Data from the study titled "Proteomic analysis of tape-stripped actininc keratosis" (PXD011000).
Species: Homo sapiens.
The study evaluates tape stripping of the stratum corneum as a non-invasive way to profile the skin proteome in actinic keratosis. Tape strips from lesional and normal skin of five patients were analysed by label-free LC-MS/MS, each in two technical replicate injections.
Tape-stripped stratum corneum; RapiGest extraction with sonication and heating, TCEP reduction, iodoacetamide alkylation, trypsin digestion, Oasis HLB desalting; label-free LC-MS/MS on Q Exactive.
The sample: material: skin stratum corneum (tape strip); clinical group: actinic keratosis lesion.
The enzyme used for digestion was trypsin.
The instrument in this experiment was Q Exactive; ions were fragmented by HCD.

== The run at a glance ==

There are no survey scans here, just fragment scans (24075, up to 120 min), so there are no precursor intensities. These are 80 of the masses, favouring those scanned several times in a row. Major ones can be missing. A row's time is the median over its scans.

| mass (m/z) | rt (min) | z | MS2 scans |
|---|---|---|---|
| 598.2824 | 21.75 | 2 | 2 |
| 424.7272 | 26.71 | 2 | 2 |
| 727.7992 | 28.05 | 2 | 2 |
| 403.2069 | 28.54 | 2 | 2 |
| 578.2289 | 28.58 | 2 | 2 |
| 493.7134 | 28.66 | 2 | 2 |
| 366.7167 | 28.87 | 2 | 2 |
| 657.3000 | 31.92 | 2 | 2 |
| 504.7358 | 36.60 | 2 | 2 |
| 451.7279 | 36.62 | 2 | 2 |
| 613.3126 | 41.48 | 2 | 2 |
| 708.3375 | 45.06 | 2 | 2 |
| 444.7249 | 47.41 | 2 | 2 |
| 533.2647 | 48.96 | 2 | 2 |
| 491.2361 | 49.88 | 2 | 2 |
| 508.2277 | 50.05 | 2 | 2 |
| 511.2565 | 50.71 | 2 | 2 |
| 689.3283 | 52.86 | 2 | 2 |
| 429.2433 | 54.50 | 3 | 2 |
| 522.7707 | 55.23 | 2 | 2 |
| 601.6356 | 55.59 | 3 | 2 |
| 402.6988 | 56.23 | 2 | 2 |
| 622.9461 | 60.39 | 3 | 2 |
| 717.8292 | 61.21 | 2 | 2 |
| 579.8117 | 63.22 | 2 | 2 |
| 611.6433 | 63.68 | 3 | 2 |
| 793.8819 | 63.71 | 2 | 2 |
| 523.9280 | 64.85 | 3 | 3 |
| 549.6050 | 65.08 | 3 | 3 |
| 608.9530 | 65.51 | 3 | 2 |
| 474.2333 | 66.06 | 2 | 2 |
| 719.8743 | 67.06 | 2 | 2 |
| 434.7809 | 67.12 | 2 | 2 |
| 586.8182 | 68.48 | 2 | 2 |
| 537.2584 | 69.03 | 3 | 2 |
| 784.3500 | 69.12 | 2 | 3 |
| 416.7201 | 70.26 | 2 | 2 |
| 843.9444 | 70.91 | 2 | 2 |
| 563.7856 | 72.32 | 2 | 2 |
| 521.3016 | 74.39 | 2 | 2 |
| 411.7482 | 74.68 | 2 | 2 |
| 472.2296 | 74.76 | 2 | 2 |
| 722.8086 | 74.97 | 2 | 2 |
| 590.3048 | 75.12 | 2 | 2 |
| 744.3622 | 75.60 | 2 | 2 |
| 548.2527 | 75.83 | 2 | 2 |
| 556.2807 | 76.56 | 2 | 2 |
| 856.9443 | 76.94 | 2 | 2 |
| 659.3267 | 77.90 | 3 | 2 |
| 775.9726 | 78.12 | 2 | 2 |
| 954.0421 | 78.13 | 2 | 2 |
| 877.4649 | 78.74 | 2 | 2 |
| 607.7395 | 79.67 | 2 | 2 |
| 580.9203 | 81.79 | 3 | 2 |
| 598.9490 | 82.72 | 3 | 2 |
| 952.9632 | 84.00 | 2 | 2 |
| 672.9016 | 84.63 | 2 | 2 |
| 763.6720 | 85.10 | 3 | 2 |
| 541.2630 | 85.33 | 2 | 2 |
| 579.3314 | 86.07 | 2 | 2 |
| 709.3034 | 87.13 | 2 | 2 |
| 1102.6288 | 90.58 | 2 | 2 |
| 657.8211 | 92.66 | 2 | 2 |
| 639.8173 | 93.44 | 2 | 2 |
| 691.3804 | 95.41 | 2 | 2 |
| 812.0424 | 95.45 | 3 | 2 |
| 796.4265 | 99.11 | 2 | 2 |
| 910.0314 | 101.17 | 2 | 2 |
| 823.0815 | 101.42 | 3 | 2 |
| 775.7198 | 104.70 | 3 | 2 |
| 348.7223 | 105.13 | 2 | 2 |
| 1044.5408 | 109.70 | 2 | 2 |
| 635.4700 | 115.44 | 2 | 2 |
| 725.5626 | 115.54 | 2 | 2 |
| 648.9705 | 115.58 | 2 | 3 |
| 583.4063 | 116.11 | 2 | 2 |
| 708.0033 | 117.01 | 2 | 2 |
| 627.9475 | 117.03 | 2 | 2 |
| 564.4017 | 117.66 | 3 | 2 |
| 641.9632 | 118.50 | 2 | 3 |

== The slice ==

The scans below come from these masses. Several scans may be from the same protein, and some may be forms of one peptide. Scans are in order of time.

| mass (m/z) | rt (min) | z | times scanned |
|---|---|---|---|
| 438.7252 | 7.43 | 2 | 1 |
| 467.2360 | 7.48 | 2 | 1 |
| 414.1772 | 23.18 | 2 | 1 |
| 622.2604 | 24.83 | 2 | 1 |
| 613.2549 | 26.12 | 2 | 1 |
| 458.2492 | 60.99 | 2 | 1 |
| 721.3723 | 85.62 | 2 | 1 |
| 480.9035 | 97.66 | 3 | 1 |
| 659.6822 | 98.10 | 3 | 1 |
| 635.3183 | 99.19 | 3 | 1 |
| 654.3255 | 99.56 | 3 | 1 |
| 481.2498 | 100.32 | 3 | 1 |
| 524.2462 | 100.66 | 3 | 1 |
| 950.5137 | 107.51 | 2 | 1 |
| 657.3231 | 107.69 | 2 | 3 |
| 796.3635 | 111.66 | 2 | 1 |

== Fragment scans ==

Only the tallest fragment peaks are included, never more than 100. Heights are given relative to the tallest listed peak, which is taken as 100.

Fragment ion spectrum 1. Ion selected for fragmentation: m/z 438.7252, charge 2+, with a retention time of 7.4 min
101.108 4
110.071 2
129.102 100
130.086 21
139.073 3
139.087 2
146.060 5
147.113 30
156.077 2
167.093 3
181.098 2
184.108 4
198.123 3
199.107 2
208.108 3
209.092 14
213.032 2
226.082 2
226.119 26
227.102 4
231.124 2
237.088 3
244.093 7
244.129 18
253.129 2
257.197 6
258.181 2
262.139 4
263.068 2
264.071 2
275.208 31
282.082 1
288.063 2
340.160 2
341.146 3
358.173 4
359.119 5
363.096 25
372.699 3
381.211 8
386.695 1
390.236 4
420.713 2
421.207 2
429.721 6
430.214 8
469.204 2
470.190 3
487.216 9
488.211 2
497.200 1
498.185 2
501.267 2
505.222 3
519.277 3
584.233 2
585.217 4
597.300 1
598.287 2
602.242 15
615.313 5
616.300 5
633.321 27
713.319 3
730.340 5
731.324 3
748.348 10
Rank 1: not identified

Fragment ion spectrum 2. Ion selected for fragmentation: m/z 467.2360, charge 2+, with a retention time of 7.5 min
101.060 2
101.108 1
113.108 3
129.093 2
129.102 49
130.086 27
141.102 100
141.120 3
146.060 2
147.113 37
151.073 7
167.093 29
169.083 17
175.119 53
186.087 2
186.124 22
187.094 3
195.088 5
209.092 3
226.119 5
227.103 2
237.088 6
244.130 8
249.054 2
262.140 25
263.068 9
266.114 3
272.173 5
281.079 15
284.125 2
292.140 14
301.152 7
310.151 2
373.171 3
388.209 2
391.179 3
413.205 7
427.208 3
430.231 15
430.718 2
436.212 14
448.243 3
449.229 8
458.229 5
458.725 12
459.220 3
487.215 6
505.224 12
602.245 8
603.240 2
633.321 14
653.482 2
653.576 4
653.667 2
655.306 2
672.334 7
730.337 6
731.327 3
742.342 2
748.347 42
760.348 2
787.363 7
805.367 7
Rank 1: (cam)-KDKNEDK - fairly high
Labelled peaks: 101.108 (immonium K), 129.102 (y1-H2O), 130.086 (y1-NH3), 147.113 (y1), 186.124 (b1), 244.130 (y2-H2O), 262.140 (y2), 284.125 (b2-NH3), 301.152 (b2), 373.171 (y3-H2O), 391.179 (y3), 458.229 (precursor-H2O²⁺), 458.725 (precursor-NH3²⁺), 487.215 (y4-H2O), 505.224 (y4), 633.321 (y5), 655.306 (b5-NH3), 672.334 (b5), 730.337 (y6-H2O), 731.327 (y6-NH3), 748.347 (y6), 787.363 (b6)

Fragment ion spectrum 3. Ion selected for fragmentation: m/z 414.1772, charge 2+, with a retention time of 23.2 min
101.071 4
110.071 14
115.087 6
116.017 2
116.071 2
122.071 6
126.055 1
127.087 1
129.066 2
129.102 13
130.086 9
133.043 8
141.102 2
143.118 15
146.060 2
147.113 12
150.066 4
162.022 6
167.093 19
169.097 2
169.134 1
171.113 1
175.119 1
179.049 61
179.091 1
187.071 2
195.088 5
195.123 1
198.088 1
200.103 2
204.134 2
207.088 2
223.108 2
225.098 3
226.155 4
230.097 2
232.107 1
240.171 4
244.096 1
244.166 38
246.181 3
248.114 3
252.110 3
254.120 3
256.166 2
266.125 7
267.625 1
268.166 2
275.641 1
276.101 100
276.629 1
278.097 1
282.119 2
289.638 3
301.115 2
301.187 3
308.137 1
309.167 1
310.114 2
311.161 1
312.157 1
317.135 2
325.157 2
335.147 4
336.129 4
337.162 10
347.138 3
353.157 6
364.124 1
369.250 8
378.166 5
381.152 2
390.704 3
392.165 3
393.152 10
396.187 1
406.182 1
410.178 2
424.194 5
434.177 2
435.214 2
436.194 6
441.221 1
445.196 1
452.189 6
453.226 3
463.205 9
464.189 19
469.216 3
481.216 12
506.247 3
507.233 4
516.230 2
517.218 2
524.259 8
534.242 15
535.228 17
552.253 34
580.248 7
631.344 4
Rank 1: QSHGAAPC(cam) - fairly high
Labelled peaks: 101.071 (a1), 110.071 (immonium H), 129.066 (int GA), 133.043 (immonium C(cam)), 141.102 (int AP-CO), 167.093 (int HG-CO), 169.097 (int AP), 179.049 (y1), 195.088 (int HG), 198.088 (b2-H2O), 200.103 (int GAA), 207.088 (int SH-H2O), 225.098 (int SH), 232.107 (b5-H2O²⁺), 266.125 (int HGA), 267.625 (b6-H2O²⁺), 276.101 (y2), 276.629 (b6²⁺), 282.119 (int SHG), 325.157 (b7²⁺), 335.147 (b3-H2O), 336.129 (b3-NH3), 337.162 (int HGAA), 347.138 (y3), 353.157 (b3), 392.165 (b4-H2O), 393.152 (b4-NH3), 410.178 (b4), 463.205 (b5-H2O), 464.189 (b5-NH3), 481.216 (b5), 524.259 (a6), 534.242 (b6-H2O), 535.228 (b6-NH3), 552.253 (b6)

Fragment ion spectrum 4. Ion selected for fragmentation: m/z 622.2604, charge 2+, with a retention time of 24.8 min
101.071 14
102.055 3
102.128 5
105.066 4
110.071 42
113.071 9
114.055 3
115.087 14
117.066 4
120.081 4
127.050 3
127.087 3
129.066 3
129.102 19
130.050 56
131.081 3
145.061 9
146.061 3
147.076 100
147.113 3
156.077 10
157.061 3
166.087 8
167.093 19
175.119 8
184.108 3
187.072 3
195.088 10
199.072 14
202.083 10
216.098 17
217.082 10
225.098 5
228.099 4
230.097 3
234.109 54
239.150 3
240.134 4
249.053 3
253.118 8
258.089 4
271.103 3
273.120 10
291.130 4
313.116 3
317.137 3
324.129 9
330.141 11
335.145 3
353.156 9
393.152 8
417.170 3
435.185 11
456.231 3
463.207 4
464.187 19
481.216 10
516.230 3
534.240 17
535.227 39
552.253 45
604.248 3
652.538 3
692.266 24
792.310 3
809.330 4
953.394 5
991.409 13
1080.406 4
Relative to scan 3, this peptide measures about 416.17 Da heavier. The peaks in common include scan 3's b3, b5 and b6. Shifted by that mass: scan 3's y2 to 692.266 (y7 here).
Rank 1: QSHGAAPC(cam)SGGSQ - high
Labelled peaks: 101.071 (a1), 110.071 (immonium H), 117.066 (int SG-CO), 127.050 (int SG-H2O), 129.066 (y1-H2O), 130.050 (y1-NH3), 145.061 (int SG), 147.076 (y1), 167.093 (int HG-CO), 195.088 (int HG), 199.072 (b2-NH3), 202.083 (int SGG), 216.098 (b2), 217.082 (y2-NH3), 225.098 (int SH), 230.097 (int PC(cam)-CO), 234.109 (y2), 240.134 (int AAP), 258.089 (int PC(cam)), 273.120 (y3-H2O), 291.130 (y3), 330.141 (y4-H2O), 335.145 (b3-H2O), 353.156 (b3), 393.152 (b4-NH3), 417.170 (y5-H2O), 435.185 (y5), 463.207 (b5-H2O), 464.187 (b5-NH3), 481.216 (b5), 534.240 (b6-H2O), 535.227 (b6-NH3), 552.253 (b6), 692.266 (y7), 792.310 (b8-NH3), 809.330 (b8), 953.394 (b10), 1080.406 (b12-NH3)

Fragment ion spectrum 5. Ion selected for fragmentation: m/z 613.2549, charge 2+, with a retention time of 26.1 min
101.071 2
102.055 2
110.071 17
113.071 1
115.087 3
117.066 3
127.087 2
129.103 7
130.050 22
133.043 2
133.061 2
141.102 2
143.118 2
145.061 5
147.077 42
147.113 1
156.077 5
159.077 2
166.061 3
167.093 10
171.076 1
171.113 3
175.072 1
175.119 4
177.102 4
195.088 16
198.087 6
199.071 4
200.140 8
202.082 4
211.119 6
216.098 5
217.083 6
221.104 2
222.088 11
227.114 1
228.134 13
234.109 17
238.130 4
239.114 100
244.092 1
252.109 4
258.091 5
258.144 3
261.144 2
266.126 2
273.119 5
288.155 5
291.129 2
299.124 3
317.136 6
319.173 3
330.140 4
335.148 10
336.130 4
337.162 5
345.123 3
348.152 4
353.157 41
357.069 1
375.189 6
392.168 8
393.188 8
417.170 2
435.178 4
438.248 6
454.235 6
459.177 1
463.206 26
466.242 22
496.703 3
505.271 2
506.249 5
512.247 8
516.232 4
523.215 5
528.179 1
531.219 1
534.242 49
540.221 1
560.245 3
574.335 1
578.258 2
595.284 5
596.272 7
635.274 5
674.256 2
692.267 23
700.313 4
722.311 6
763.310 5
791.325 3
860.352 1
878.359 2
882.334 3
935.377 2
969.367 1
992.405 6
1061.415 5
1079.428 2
Against scan 4, the neutral mass is about 18.01 Da lighter. The peaks in common include scan 4's y1, y2, y3, y5 and y7. Shifted by that mass: that scan's b2 to 198.087, b3 to 335.148, b5 to 463.206, b6 to 534.242, b8 to 791.325.
Rank 1: QS(-h2o)HGAAPC(cam)SGGSQ - low
Labelled peaks: 101.071 (a1), 110.071 (immonium H), 117.066 (int SG-CO), 130.050 (y1-NH3), 133.043 (immonium C(cam)), 145.061 (int SG), 147.077 (y1), 167.093 (int HG-CO), 195.088 (int HG), 198.087 (b2), 202.082 (int SGG), 216.098 (y2-H2O), 217.083 (y2-NH3), 234.109 (y2), 258.091 (int PC(cam)), 266.126 (int HGA), 273.119 (y3-H2O), 291.129 (y3), 317.136 (b3-H2O), 330.140 (y4-H2O), 335.148 (b3), 337.162 (int HGAA), 345.123 (int PC(cam)S), 348.152 (y4), 392.168 (b4), 417.170 (y5-H2O), 435.178 (y5), 463.206 (b5), 496.703 (b11²⁺), 506.249 (a6), 516.232 (b6-H2O), 531.219 (b12-H2O²⁺), 534.242 (b6), 540.221 (b12²⁺), 674.256 (y7-H2O), 692.267 (y7), 763.310 (y8), 791.325 (b8), 860.352 (b9-H2O), 878.359 (b9), 935.377 (b10), 992.405 (b11), 1061.415 (b12-H2O), 1079.428 (b12)

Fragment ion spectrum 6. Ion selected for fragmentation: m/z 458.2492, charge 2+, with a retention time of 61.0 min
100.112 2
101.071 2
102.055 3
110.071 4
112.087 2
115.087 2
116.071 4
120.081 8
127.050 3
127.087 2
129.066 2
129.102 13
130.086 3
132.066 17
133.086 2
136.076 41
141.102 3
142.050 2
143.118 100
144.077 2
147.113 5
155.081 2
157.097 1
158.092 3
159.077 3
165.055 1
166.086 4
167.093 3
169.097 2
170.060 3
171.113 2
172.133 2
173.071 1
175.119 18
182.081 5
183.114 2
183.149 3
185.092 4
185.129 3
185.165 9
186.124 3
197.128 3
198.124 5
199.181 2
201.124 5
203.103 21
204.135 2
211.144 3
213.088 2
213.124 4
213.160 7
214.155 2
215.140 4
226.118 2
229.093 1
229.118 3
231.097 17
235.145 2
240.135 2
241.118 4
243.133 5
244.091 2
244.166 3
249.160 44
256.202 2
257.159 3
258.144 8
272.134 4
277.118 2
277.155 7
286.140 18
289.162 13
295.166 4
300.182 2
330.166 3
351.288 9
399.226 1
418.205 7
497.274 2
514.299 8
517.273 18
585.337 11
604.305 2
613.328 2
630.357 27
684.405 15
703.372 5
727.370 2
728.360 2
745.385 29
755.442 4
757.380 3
Rank 1: (cam)-IDIVENR - fairly high
Labelled peaks: 102.055 (immonium E), 112.087 (immonium R-NH3), 143.118 (a1), 158.092 (y1-NH3), 171.113 (b1), 175.119 (y1), 258.144 (a2), 272.134 (y2-NH3), 286.140 (b2), 289.162 (y2), 399.226 (b3), 418.205 (y3), 517.273 (y4), 613.328 (y5-NH3), 630.357 (y5), 727.370 (y6-H2O), 728.360 (y6-NH3), 745.385 (y6)

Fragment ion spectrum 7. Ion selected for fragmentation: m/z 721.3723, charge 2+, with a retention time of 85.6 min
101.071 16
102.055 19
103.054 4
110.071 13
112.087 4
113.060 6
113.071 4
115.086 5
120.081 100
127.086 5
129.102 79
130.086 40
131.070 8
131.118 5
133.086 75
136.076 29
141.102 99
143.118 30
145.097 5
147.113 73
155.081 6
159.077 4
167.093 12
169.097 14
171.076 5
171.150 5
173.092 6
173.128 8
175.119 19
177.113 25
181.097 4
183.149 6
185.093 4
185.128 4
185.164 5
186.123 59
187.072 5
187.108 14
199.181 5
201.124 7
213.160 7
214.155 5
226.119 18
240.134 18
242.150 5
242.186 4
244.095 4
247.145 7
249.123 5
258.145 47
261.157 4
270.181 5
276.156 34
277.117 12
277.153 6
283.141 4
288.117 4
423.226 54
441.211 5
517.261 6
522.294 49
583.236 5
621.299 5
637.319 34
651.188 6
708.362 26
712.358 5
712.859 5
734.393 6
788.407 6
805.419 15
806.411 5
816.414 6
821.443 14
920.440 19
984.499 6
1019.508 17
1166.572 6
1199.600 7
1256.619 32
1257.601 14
Rank 1: (cam)-KGTNYLADVFEK - fairly high / K(cam)GTNYLADVFEK - very low
The site of the modification is ambiguous.
Labelled peaks for the leading candidate: 102.055 (immonium E), 120.081 (immonium F), 129.102 (y1-H2O), 130.086 (y1-NH3), 136.076 (immonium Y), 147.113 (y1), 159.077 (int GT), 185.128 (int LA), 186.123 (b1), 187.072 (int AD), 226.119 (b2-NH3), 247.145 (int VF), 249.123 (int FE-CO), 258.145 (y2-H2O), 276.156 (y2), 277.117 (int FE), 277.153 (int YL), 423.226 (y3), 441.211 (b4-NH3), 522.294 (y4), 621.299 (b5), 637.319 (y5), 708.362 (y6), 712.358 (precursor-H2O²⁺), 712.859 (precursor-NH3²⁺), 734.393 (b6), 788.407 (b7-NH3), 805.419 (b7), 821.443 (y7), 920.440 (b8), 984.499 (y8), 1019.508 (b9), 1166.572 (b10), 1199.600 (y10), 1256.619 (y11)

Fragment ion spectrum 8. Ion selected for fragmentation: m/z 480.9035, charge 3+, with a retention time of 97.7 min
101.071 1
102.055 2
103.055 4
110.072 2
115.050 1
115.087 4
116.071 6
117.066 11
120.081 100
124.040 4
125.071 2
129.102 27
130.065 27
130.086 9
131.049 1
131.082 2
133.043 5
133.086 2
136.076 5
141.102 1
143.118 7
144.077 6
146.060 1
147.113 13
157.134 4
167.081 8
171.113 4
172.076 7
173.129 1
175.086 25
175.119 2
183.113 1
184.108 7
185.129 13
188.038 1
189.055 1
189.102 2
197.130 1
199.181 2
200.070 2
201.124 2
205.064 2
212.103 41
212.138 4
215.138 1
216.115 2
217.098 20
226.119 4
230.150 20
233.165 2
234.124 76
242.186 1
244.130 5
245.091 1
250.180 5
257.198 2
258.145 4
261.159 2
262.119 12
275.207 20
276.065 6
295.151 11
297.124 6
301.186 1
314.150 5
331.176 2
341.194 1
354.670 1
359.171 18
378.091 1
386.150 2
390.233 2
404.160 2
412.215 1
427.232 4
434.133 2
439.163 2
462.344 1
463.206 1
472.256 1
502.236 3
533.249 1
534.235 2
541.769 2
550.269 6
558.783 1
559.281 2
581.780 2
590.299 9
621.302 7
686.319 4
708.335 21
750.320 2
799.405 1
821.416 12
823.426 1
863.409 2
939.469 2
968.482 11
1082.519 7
Rank 1: NFPNFLSAC(cam)DKK - high
Labelled peaks: 120.081 (immonium F), 129.102 (y1-H2O), 130.086 (y1-NH3), 133.043 (immonium C(cam)), 147.113 (y1), 173.129 (int LS-CO), 183.113 (int LS-H2O), 184.108 (int PN-CO), 201.124 (int LS), 212.103 (int PN), 233.165 (int FL-CO), 234.124 (a2), 244.130 (int DK), 245.091 (b2-NH3), 257.198 (y2-H2O), 261.159 (int FL), 262.119 (b2), 275.207 (y2), 276.065 (int C(cam)D), 331.176 (a3), 354.670 (y6²⁺), 359.171 (b3), 390.233 (y3), 404.160 (int C(cam)DK), 434.133 (int SAC(cam)D), 472.256 (int PNFL), 541.769 (y9²⁺), 550.269 (y4), 581.780 (y10-NH3²⁺), 590.299 (y10²⁺), 621.302 (y5), 708.335 (y6), 821.416 (y7), 968.482 (y8), 1082.519 (y9)

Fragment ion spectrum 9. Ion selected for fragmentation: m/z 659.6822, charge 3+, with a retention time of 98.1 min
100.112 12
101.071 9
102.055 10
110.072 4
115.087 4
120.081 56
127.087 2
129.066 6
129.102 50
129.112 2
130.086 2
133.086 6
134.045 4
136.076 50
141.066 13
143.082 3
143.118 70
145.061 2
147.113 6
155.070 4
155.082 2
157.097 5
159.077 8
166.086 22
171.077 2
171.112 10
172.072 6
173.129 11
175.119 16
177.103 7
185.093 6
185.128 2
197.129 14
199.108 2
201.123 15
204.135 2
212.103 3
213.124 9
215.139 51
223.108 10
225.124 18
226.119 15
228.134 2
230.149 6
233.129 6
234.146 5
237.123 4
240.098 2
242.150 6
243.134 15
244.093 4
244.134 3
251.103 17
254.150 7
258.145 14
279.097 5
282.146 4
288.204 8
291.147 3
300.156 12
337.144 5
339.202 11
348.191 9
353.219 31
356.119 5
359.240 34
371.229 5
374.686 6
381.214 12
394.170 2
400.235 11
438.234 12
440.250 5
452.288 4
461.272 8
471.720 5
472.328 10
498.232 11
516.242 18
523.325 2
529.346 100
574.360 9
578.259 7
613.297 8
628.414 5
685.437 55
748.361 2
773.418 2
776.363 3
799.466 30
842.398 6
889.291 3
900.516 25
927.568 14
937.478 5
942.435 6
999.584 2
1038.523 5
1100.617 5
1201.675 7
Rank 1: (cam)-LSGSNPYTTVTPQIINSK - medium
Labelled peaks: 101.071 (immonium Q), 129.102 (y1-H2O), 130.086 (y1-NH3), 136.076 (immonium Y), 143.118 (a1), 147.113 (y1), 166.086 (y3-NH3²⁺), 171.112 (b1), 230.149 (a2), 234.146 (y2), 258.145 (b2), 339.202 (int PQI), 348.191 (y3), 400.235 (y7²⁺), 440.250 (int TPQI), 452.288 (int PQII), 461.272 (y4), 498.232 (b5-H2O), 516.242 (b5), 574.360 (y5), 613.297 (b6), 748.361 (a7), 776.363 (b7), 799.466 (y7), 900.516 (y8), 999.584 (y9), 1100.617 (y10), 1201.675 (y11)

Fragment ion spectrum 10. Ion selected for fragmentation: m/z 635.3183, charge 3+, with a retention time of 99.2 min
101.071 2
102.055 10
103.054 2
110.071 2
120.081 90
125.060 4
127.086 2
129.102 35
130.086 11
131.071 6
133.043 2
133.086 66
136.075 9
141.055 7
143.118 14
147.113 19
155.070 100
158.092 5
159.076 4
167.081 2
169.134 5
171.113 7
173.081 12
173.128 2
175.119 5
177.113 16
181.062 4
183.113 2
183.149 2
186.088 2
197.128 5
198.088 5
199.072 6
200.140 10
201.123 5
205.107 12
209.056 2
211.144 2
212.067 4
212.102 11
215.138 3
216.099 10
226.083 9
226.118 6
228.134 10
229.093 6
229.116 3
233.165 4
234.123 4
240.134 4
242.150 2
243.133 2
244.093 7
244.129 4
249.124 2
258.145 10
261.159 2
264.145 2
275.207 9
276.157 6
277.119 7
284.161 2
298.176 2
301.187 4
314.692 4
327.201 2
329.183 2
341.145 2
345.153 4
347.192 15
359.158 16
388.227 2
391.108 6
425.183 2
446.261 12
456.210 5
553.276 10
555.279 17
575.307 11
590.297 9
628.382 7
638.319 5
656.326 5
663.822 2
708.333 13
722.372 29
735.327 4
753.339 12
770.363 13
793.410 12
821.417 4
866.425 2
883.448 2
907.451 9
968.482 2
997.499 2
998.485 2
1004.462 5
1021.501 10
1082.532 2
Rank 1: KDDPVTNLNNAFEVAEK - high
Labelled peaks: 102.055 (immonium E), 120.081 (immonium F), 129.102 (y1-H2O), 130.086 (y1-NH3), 147.113 (y1), 226.118 (b2-H2O), 244.129 (b2), 258.145 (y2-H2O), 276.157 (y2), 298.176 (int PVT), 329.183 (y3-H2O), 341.145 (b3-H2O), 347.192 (y3), 359.158 (b3), 446.261 (y4), 456.210 (b4), 555.279 (b5), 575.307 (y5), 638.319 (b6-H2O), 656.326 (b6), 722.372 (y6), 753.339 (b7-NH3), 770.363 (b7), 793.410 (y7), 866.425 (b8-NH3), 883.448 (b8), 907.451 (y8), 997.499 (b9), 1004.462 (y9-NH3), 1021.501 (y9)

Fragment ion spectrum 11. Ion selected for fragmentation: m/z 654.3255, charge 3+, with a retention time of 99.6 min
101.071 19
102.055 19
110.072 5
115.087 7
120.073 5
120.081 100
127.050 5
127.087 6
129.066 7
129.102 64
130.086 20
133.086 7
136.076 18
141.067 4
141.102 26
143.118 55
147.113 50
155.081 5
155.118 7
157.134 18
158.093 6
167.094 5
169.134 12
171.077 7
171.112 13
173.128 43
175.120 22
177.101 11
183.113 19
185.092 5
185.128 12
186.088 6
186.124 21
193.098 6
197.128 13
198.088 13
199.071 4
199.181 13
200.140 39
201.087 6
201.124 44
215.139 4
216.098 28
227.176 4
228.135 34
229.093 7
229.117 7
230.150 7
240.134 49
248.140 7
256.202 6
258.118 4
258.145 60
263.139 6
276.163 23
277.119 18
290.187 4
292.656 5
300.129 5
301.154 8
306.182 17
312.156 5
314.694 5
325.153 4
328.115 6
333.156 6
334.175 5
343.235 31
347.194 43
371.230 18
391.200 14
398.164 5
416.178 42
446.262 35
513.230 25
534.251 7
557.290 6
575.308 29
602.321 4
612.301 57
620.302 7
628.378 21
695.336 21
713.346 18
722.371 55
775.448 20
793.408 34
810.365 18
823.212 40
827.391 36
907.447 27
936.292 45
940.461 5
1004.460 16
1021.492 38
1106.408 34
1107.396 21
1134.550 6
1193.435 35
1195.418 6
Compared with scan 10, this peptide measures about 57.02 Da heavier. Shared peaks include that scan's y1, y3, y4, y5, y6, y7, y8 and y9. Moved by the same mass: scan 10's b2 to 301.154, b3 to 416.178, b4 to 513.230, b5 to 612.301, b6 to 713.346.
Rank 1: (cam)-KDDPVTNLNNAFEVAEK - fairly high
Labelled peaks: 102.055 (immonium E), 120.081 (immonium F), 129.102 (y1-H2O), 130.086 (y1-NH3), 143.118 (int VA-CO), 147.113 (y1), 158.093 (int NA-CO), 169.134 (int PV-CO), 171.112 (int VA), 173.128 (int VT-CO), 183.113 (int VT-H2O), 186.088 (int NA), 186.124 (b1), 197.128 (int PV), 198.088 (int TN-H2O), 200.140 (int NL-CO), 201.087 (int AE), 201.124 (int VT), 216.098 (int TN), 228.135 (int NL), 229.093 (int NN), 229.117 (int EV), 258.145 (y2-H2O), 277.119 (int FE), 300.129 (int NNA), 301.154 (b2), 312.156 (int DPV), 328.115 (int DDP), 333.156 (int NAF), 347.194 (y3), 398.164 (b3-H2O), 416.178 (b3), 446.262 (y4), 513.230 (b4), 557.290 (y5-H2O), 575.308 (y5), 612.301 (b5), 620.302 (b11²⁺), 695.336 (b6-H2O), 713.346 (b6), 722.371 (y6), 793.408 (y7), 810.365 (b7-NH3), 827.391 (b7), 907.447 (y8), 1004.460 (y9-NH3), 1021.492 (y9)

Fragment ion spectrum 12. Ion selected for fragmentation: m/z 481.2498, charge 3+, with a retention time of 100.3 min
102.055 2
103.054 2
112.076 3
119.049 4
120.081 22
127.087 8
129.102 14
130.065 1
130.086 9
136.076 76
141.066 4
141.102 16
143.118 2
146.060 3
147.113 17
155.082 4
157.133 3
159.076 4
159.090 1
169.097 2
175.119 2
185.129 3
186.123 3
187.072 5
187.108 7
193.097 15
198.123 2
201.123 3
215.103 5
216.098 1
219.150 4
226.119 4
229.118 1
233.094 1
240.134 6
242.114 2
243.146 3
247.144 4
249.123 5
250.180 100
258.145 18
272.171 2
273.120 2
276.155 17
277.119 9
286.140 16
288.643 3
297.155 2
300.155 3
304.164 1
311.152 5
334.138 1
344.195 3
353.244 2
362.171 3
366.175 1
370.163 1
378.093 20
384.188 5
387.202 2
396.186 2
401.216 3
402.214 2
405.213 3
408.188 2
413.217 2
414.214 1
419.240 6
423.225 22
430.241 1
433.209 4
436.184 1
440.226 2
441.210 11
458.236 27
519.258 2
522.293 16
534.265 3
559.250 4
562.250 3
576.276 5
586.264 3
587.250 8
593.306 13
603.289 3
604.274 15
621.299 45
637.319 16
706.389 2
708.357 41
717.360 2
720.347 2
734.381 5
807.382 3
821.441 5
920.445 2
Same neutral mass as scan 7, at another charge, but 15 min later. Recurring here: scan 7's b8, y1, y2, y3, y4, y5, y6 and y7.
Rank 1: (cam)-KGTNYLADVFEK - fairly high
Labelled peaks: 102.055 (immonium E), 120.081 (immonium F), 129.102 (y1-H2O), 130.086 (y1-NH3), 136.076 (immonium Y), 141.066 (int GT-H2O), 147.113 (y1), 157.133 (int LA-CO), 159.076 (int GT), 185.129 (int LA), 186.123 (b1), 187.072 (int AD), 187.108 (int DV-CO), 215.103 (int DV), 216.098 (int TN), 219.150 (int VF-CO), 226.119 (b2-NH3), 243.146 (b2), 247.144 (int VF), 249.123 (int FE-CO), 258.145 (y2-H2O), 273.120 (int GTN), 276.155 (y2), 277.119 (int FE), 286.140 (int ADV), 300.155 (int LAD), 311.152 (b5²⁺), 344.195 (b3), 362.171 (int DVF), 402.214 (y7-H2O²⁺), 405.213 (y3-H2O), 423.225 (y3), 430.241 (a4), 433.209 (int ADVF), 436.184 (int GTNY), 440.226 (b4-H2O), 441.210 (b4-NH3), 458.236 (b4), 522.293 (y4), 593.306 (a5), 603.289 (b5-H2O), 604.274 (b5-NH3), 621.299 (b5), 637.319 (y5), 706.389 (a6), 708.357 (y6), 717.360 (b6-NH3), 734.381 (b6), 821.441 (y7), 920.445 (b8)

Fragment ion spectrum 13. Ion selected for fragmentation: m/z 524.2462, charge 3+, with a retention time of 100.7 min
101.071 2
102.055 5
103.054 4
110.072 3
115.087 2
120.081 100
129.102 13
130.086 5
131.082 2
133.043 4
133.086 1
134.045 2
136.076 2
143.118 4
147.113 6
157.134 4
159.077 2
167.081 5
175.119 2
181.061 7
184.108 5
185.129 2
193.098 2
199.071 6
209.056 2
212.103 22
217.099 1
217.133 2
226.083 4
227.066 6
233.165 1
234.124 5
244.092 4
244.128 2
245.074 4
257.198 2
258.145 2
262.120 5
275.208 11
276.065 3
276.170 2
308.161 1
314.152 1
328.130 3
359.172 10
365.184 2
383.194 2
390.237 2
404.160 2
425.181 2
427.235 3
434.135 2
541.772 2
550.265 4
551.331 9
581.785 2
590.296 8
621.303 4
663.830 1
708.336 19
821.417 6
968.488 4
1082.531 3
Against scan 8, the neutral mass is about 130.03 Da heavier. Shared peaks include scan 8's y4, y5, y6, y7, y8, y9, y9²⁺ and y10²⁺.
Rank 1: EN(deam)FPNFLSAC(cam)DKK - fairly high
Labelled peaks: 102.055 (a1), 120.081 (immonium F), 129.102 (y1-H2O), 130.086 (y1-NH3), 131.082 (int SA-CO), 133.043 (immonium C(cam)), 147.113 (y1), 159.077 (int SA), 184.108 (int PN-CO), 212.103 (int PN), 227.066 (b2-H2O), 234.124 (int NF-CO), 244.128 (int DK), 245.074 (b2), 257.198 (y2-H2O), 262.120 (int NF), 275.208 (y2), 276.065 (int C(cam)D), 359.172 (int FPN), 390.237 (y3), 404.160 (int C(cam)DK), 434.135 (int SAC(cam)D), 541.772 (y9²⁺), 550.265 (y4), 581.785 (y10-NH3²⁺), 590.296 (y10²⁺), 621.303 (y5), 663.830 (y11²⁺), 708.336 (y6), 821.417 (y7), 968.488 (y8), 1082.531 (y9)

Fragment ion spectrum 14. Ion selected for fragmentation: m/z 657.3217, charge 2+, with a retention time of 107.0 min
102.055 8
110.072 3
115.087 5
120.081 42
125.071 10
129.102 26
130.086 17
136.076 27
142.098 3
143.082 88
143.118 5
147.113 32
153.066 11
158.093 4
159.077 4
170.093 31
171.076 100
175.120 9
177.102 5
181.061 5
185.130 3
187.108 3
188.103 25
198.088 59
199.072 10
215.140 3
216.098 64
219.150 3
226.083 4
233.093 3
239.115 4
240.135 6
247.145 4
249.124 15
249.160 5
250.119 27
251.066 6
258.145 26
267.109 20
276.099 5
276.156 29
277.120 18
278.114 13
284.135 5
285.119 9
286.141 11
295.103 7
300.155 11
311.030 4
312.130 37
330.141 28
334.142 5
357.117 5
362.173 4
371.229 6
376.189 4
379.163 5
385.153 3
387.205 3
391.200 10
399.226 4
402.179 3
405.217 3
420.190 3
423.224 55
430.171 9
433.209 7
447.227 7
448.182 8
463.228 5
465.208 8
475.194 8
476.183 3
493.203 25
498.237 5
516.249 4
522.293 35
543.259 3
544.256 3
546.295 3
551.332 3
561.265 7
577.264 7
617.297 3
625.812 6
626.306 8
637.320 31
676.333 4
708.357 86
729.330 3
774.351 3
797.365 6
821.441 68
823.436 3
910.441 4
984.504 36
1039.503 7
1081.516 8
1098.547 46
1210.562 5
Relative to scan 12, this peptide measures about 128.10 Da lighter. Recurring here: that scan's y1, y2, y3, y4, y5, y6 and y7. Shifted by that mass: scan 12's b3 to 216.098 (b2 here), b4 to 330.141 (b3 here), b5 to 493.203 (b4 here).
Rank 1: (cam)-GTNYLADVFEK - medium
Labelled peaks: 102.055 (immonium E), 120.081 (immonium F), 129.102 (y1-H2O), 130.086 (y1-NH3), 136.076 (immonium Y), 147.113 (y1), 185.130 (int LA), 188.103 (a2), 198.088 (b2-H2O), 216.098 (b2), 219.150 (int VF-CO), 247.145 (int VF), 249.124 (int FE-CO), 250.119 (int NY-CO), 258.145 (y2-H2O), 276.156 (y2), 277.120 (int FE), 278.114 (int NY), 286.141 (int ADV), 300.155 (int LAD), 312.130 (b3-H2O), 330.141 (b3), 362.173 (int DVF), 376.189 (int VFE), 379.163 (int TNY), 391.200 (int NYL), 399.226 (int LADV), 405.217 (y3-H2O), 423.224 (y3), 433.209 (int ADVF), 465.208 (a4), 475.194 (b4-H2O), 476.183 (b4-NH3), 493.203 (b4), 522.293 (y4), 637.320 (y5), 708.357 (y6), 821.441 (y7), 984.504 (y8), 1081.516 (y9-NH3), 1098.547 (y9)

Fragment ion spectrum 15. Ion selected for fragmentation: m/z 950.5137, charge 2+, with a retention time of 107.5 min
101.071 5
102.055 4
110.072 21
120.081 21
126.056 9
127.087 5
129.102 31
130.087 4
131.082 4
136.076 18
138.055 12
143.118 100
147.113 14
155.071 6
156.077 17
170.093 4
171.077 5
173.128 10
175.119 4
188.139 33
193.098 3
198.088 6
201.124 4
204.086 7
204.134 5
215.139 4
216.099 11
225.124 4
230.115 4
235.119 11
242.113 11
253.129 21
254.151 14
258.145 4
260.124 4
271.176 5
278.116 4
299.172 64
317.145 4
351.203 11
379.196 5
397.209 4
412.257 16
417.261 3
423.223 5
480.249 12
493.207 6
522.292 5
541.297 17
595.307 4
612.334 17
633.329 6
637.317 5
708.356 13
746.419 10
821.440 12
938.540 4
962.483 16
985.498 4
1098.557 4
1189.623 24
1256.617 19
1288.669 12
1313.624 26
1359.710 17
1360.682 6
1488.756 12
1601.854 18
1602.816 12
Rank 1: (cam)-LQLEAVNITDLSENRK - medium
Labelled peaks: 101.071 (immonium Q), 102.055 (immonium E), 129.102 (y1-H2O), 130.087 (y1-NH3), 143.118 (a1), 147.113 (y1), 173.128 (int LS-CO), 201.124 (int LS), 215.139 (int IT), 271.176 (a2), 299.172 (b2), 412.257 (b3), 417.261 (y3), 541.297 (b4), 595.307 (y10²⁺), 612.334 (b5), 633.329 (y5), 746.419 (y6), 938.540 (b8), 962.483 (y8), 1189.623 (y10), 1288.669 (y11), 1359.710 (y12), 1488.756 (y13), 1601.854 (y14)

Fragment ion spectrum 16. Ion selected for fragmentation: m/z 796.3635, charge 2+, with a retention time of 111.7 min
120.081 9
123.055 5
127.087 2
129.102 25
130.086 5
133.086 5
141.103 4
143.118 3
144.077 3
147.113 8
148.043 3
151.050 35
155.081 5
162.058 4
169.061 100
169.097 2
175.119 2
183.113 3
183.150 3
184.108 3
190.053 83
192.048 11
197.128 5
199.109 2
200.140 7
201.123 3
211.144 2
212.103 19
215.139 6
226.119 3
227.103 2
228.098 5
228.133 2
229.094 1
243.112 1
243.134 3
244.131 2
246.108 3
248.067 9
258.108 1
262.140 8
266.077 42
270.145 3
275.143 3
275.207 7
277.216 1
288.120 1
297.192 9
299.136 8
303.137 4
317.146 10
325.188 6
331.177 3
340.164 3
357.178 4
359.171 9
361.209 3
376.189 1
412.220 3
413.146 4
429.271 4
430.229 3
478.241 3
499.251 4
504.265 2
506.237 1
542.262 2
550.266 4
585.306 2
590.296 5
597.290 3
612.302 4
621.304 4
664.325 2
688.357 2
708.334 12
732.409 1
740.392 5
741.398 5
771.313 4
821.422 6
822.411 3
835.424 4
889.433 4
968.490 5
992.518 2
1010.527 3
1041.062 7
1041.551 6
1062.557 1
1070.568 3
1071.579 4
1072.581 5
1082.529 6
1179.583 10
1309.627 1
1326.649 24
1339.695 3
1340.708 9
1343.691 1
Compared with scan 13, this peptide measures about 21.00 Da heavier. Shared peaks include scan 13's y2, y4, y5, y6, y7, y8, y9 and y10²⁺. Moved by the same mass: that scan's b2 to 266.077.
Rank 1: ENFPNFLSAC(cam)DKK plus a sodium ion in place of a proton (+21.982 Da), site not determined - fairly high
Labelled peaks: 120.081 (immonium F), 129.102 (y1-H2O), 130.086 (y1-NH3), 147.113 (y1), 248.067 (b2-H2O), 266.077 (b2), 275.207 (y2), 359.171 (int NFP), 413.146 (b3), 506.237 (int FPNF), 550.266 (y4), 590.296 (y10²⁺), 621.304 (y5), 708.334 (y6), 771.313 (b6), 821.422 (y7), 968.490 (y8), 1082.529 (y9), 1179.583 (y10), 1309.627 (y11-NH3), 1326.649 (y11)

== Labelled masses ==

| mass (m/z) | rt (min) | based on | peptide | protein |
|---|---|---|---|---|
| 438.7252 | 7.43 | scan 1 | unlabelled | - |
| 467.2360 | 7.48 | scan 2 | (cam)-KDKNEDK | S100A7 (or a close relative) |
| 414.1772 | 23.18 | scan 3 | QSHGAAPC(cam) | S100A7 (or a close relative) |
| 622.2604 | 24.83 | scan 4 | QSHGAAPC(cam)SGGSQ | S100A7 (or a close relative) |
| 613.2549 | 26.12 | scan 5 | QS(-h2o)HGAAPC(cam)SGGSQ (uncertain) | S100A7 (or a close relative), if the peptide is right |
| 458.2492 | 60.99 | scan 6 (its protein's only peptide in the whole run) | (cam)-IDIVENR | ASS1 (rests on one peptide) |
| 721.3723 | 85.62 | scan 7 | (cam)-KGTNYLADVFEK (site uncertain) | S100A7 |
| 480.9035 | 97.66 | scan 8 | NFPNFLSAC(cam)DKK | S100A7 (or a close relative) |
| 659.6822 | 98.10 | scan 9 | (cam)-LSGSNPYTTVTPQIINSK (uncertain) | ACTN4, if the peptide is right |
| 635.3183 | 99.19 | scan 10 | KDDPVTNLNNAFEVAEK | ACTN4 |
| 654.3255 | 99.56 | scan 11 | (cam)-KDDPVTNLNNAFEVAEK | ACTN4 |
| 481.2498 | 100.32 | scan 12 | (cam)-KGTNYLADVFEK | S100A7 |
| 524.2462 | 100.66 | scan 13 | EN(deam)FPNFLSAC(cam)DKK | S100A7 (or a close relative) |
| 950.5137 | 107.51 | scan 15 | (cam)-LQLEAVNITDLSENRK (uncertain) | IL1RN, if the peptide is right |
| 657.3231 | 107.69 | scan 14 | (cam)-GTNYLADVFEK (uncertain) | S100A7, if the peptide is right |
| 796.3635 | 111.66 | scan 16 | ENFPNFLSAC(cam)DKK with a sodium ion in place of a proton (+21.982 Da) (unlocalised) | S100A7 (or a close relative) |

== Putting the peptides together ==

- Scans 2, 3, 4, 7, 8, 12, 13 and 16: 6 peptides of Protein S100-A7 (S100A7, P31151). These scans cover residues 38-68 and 89-101 of its 101 residues. 5 of the peptides could also come from a close relative. Scans 5 and 14 may belong here too.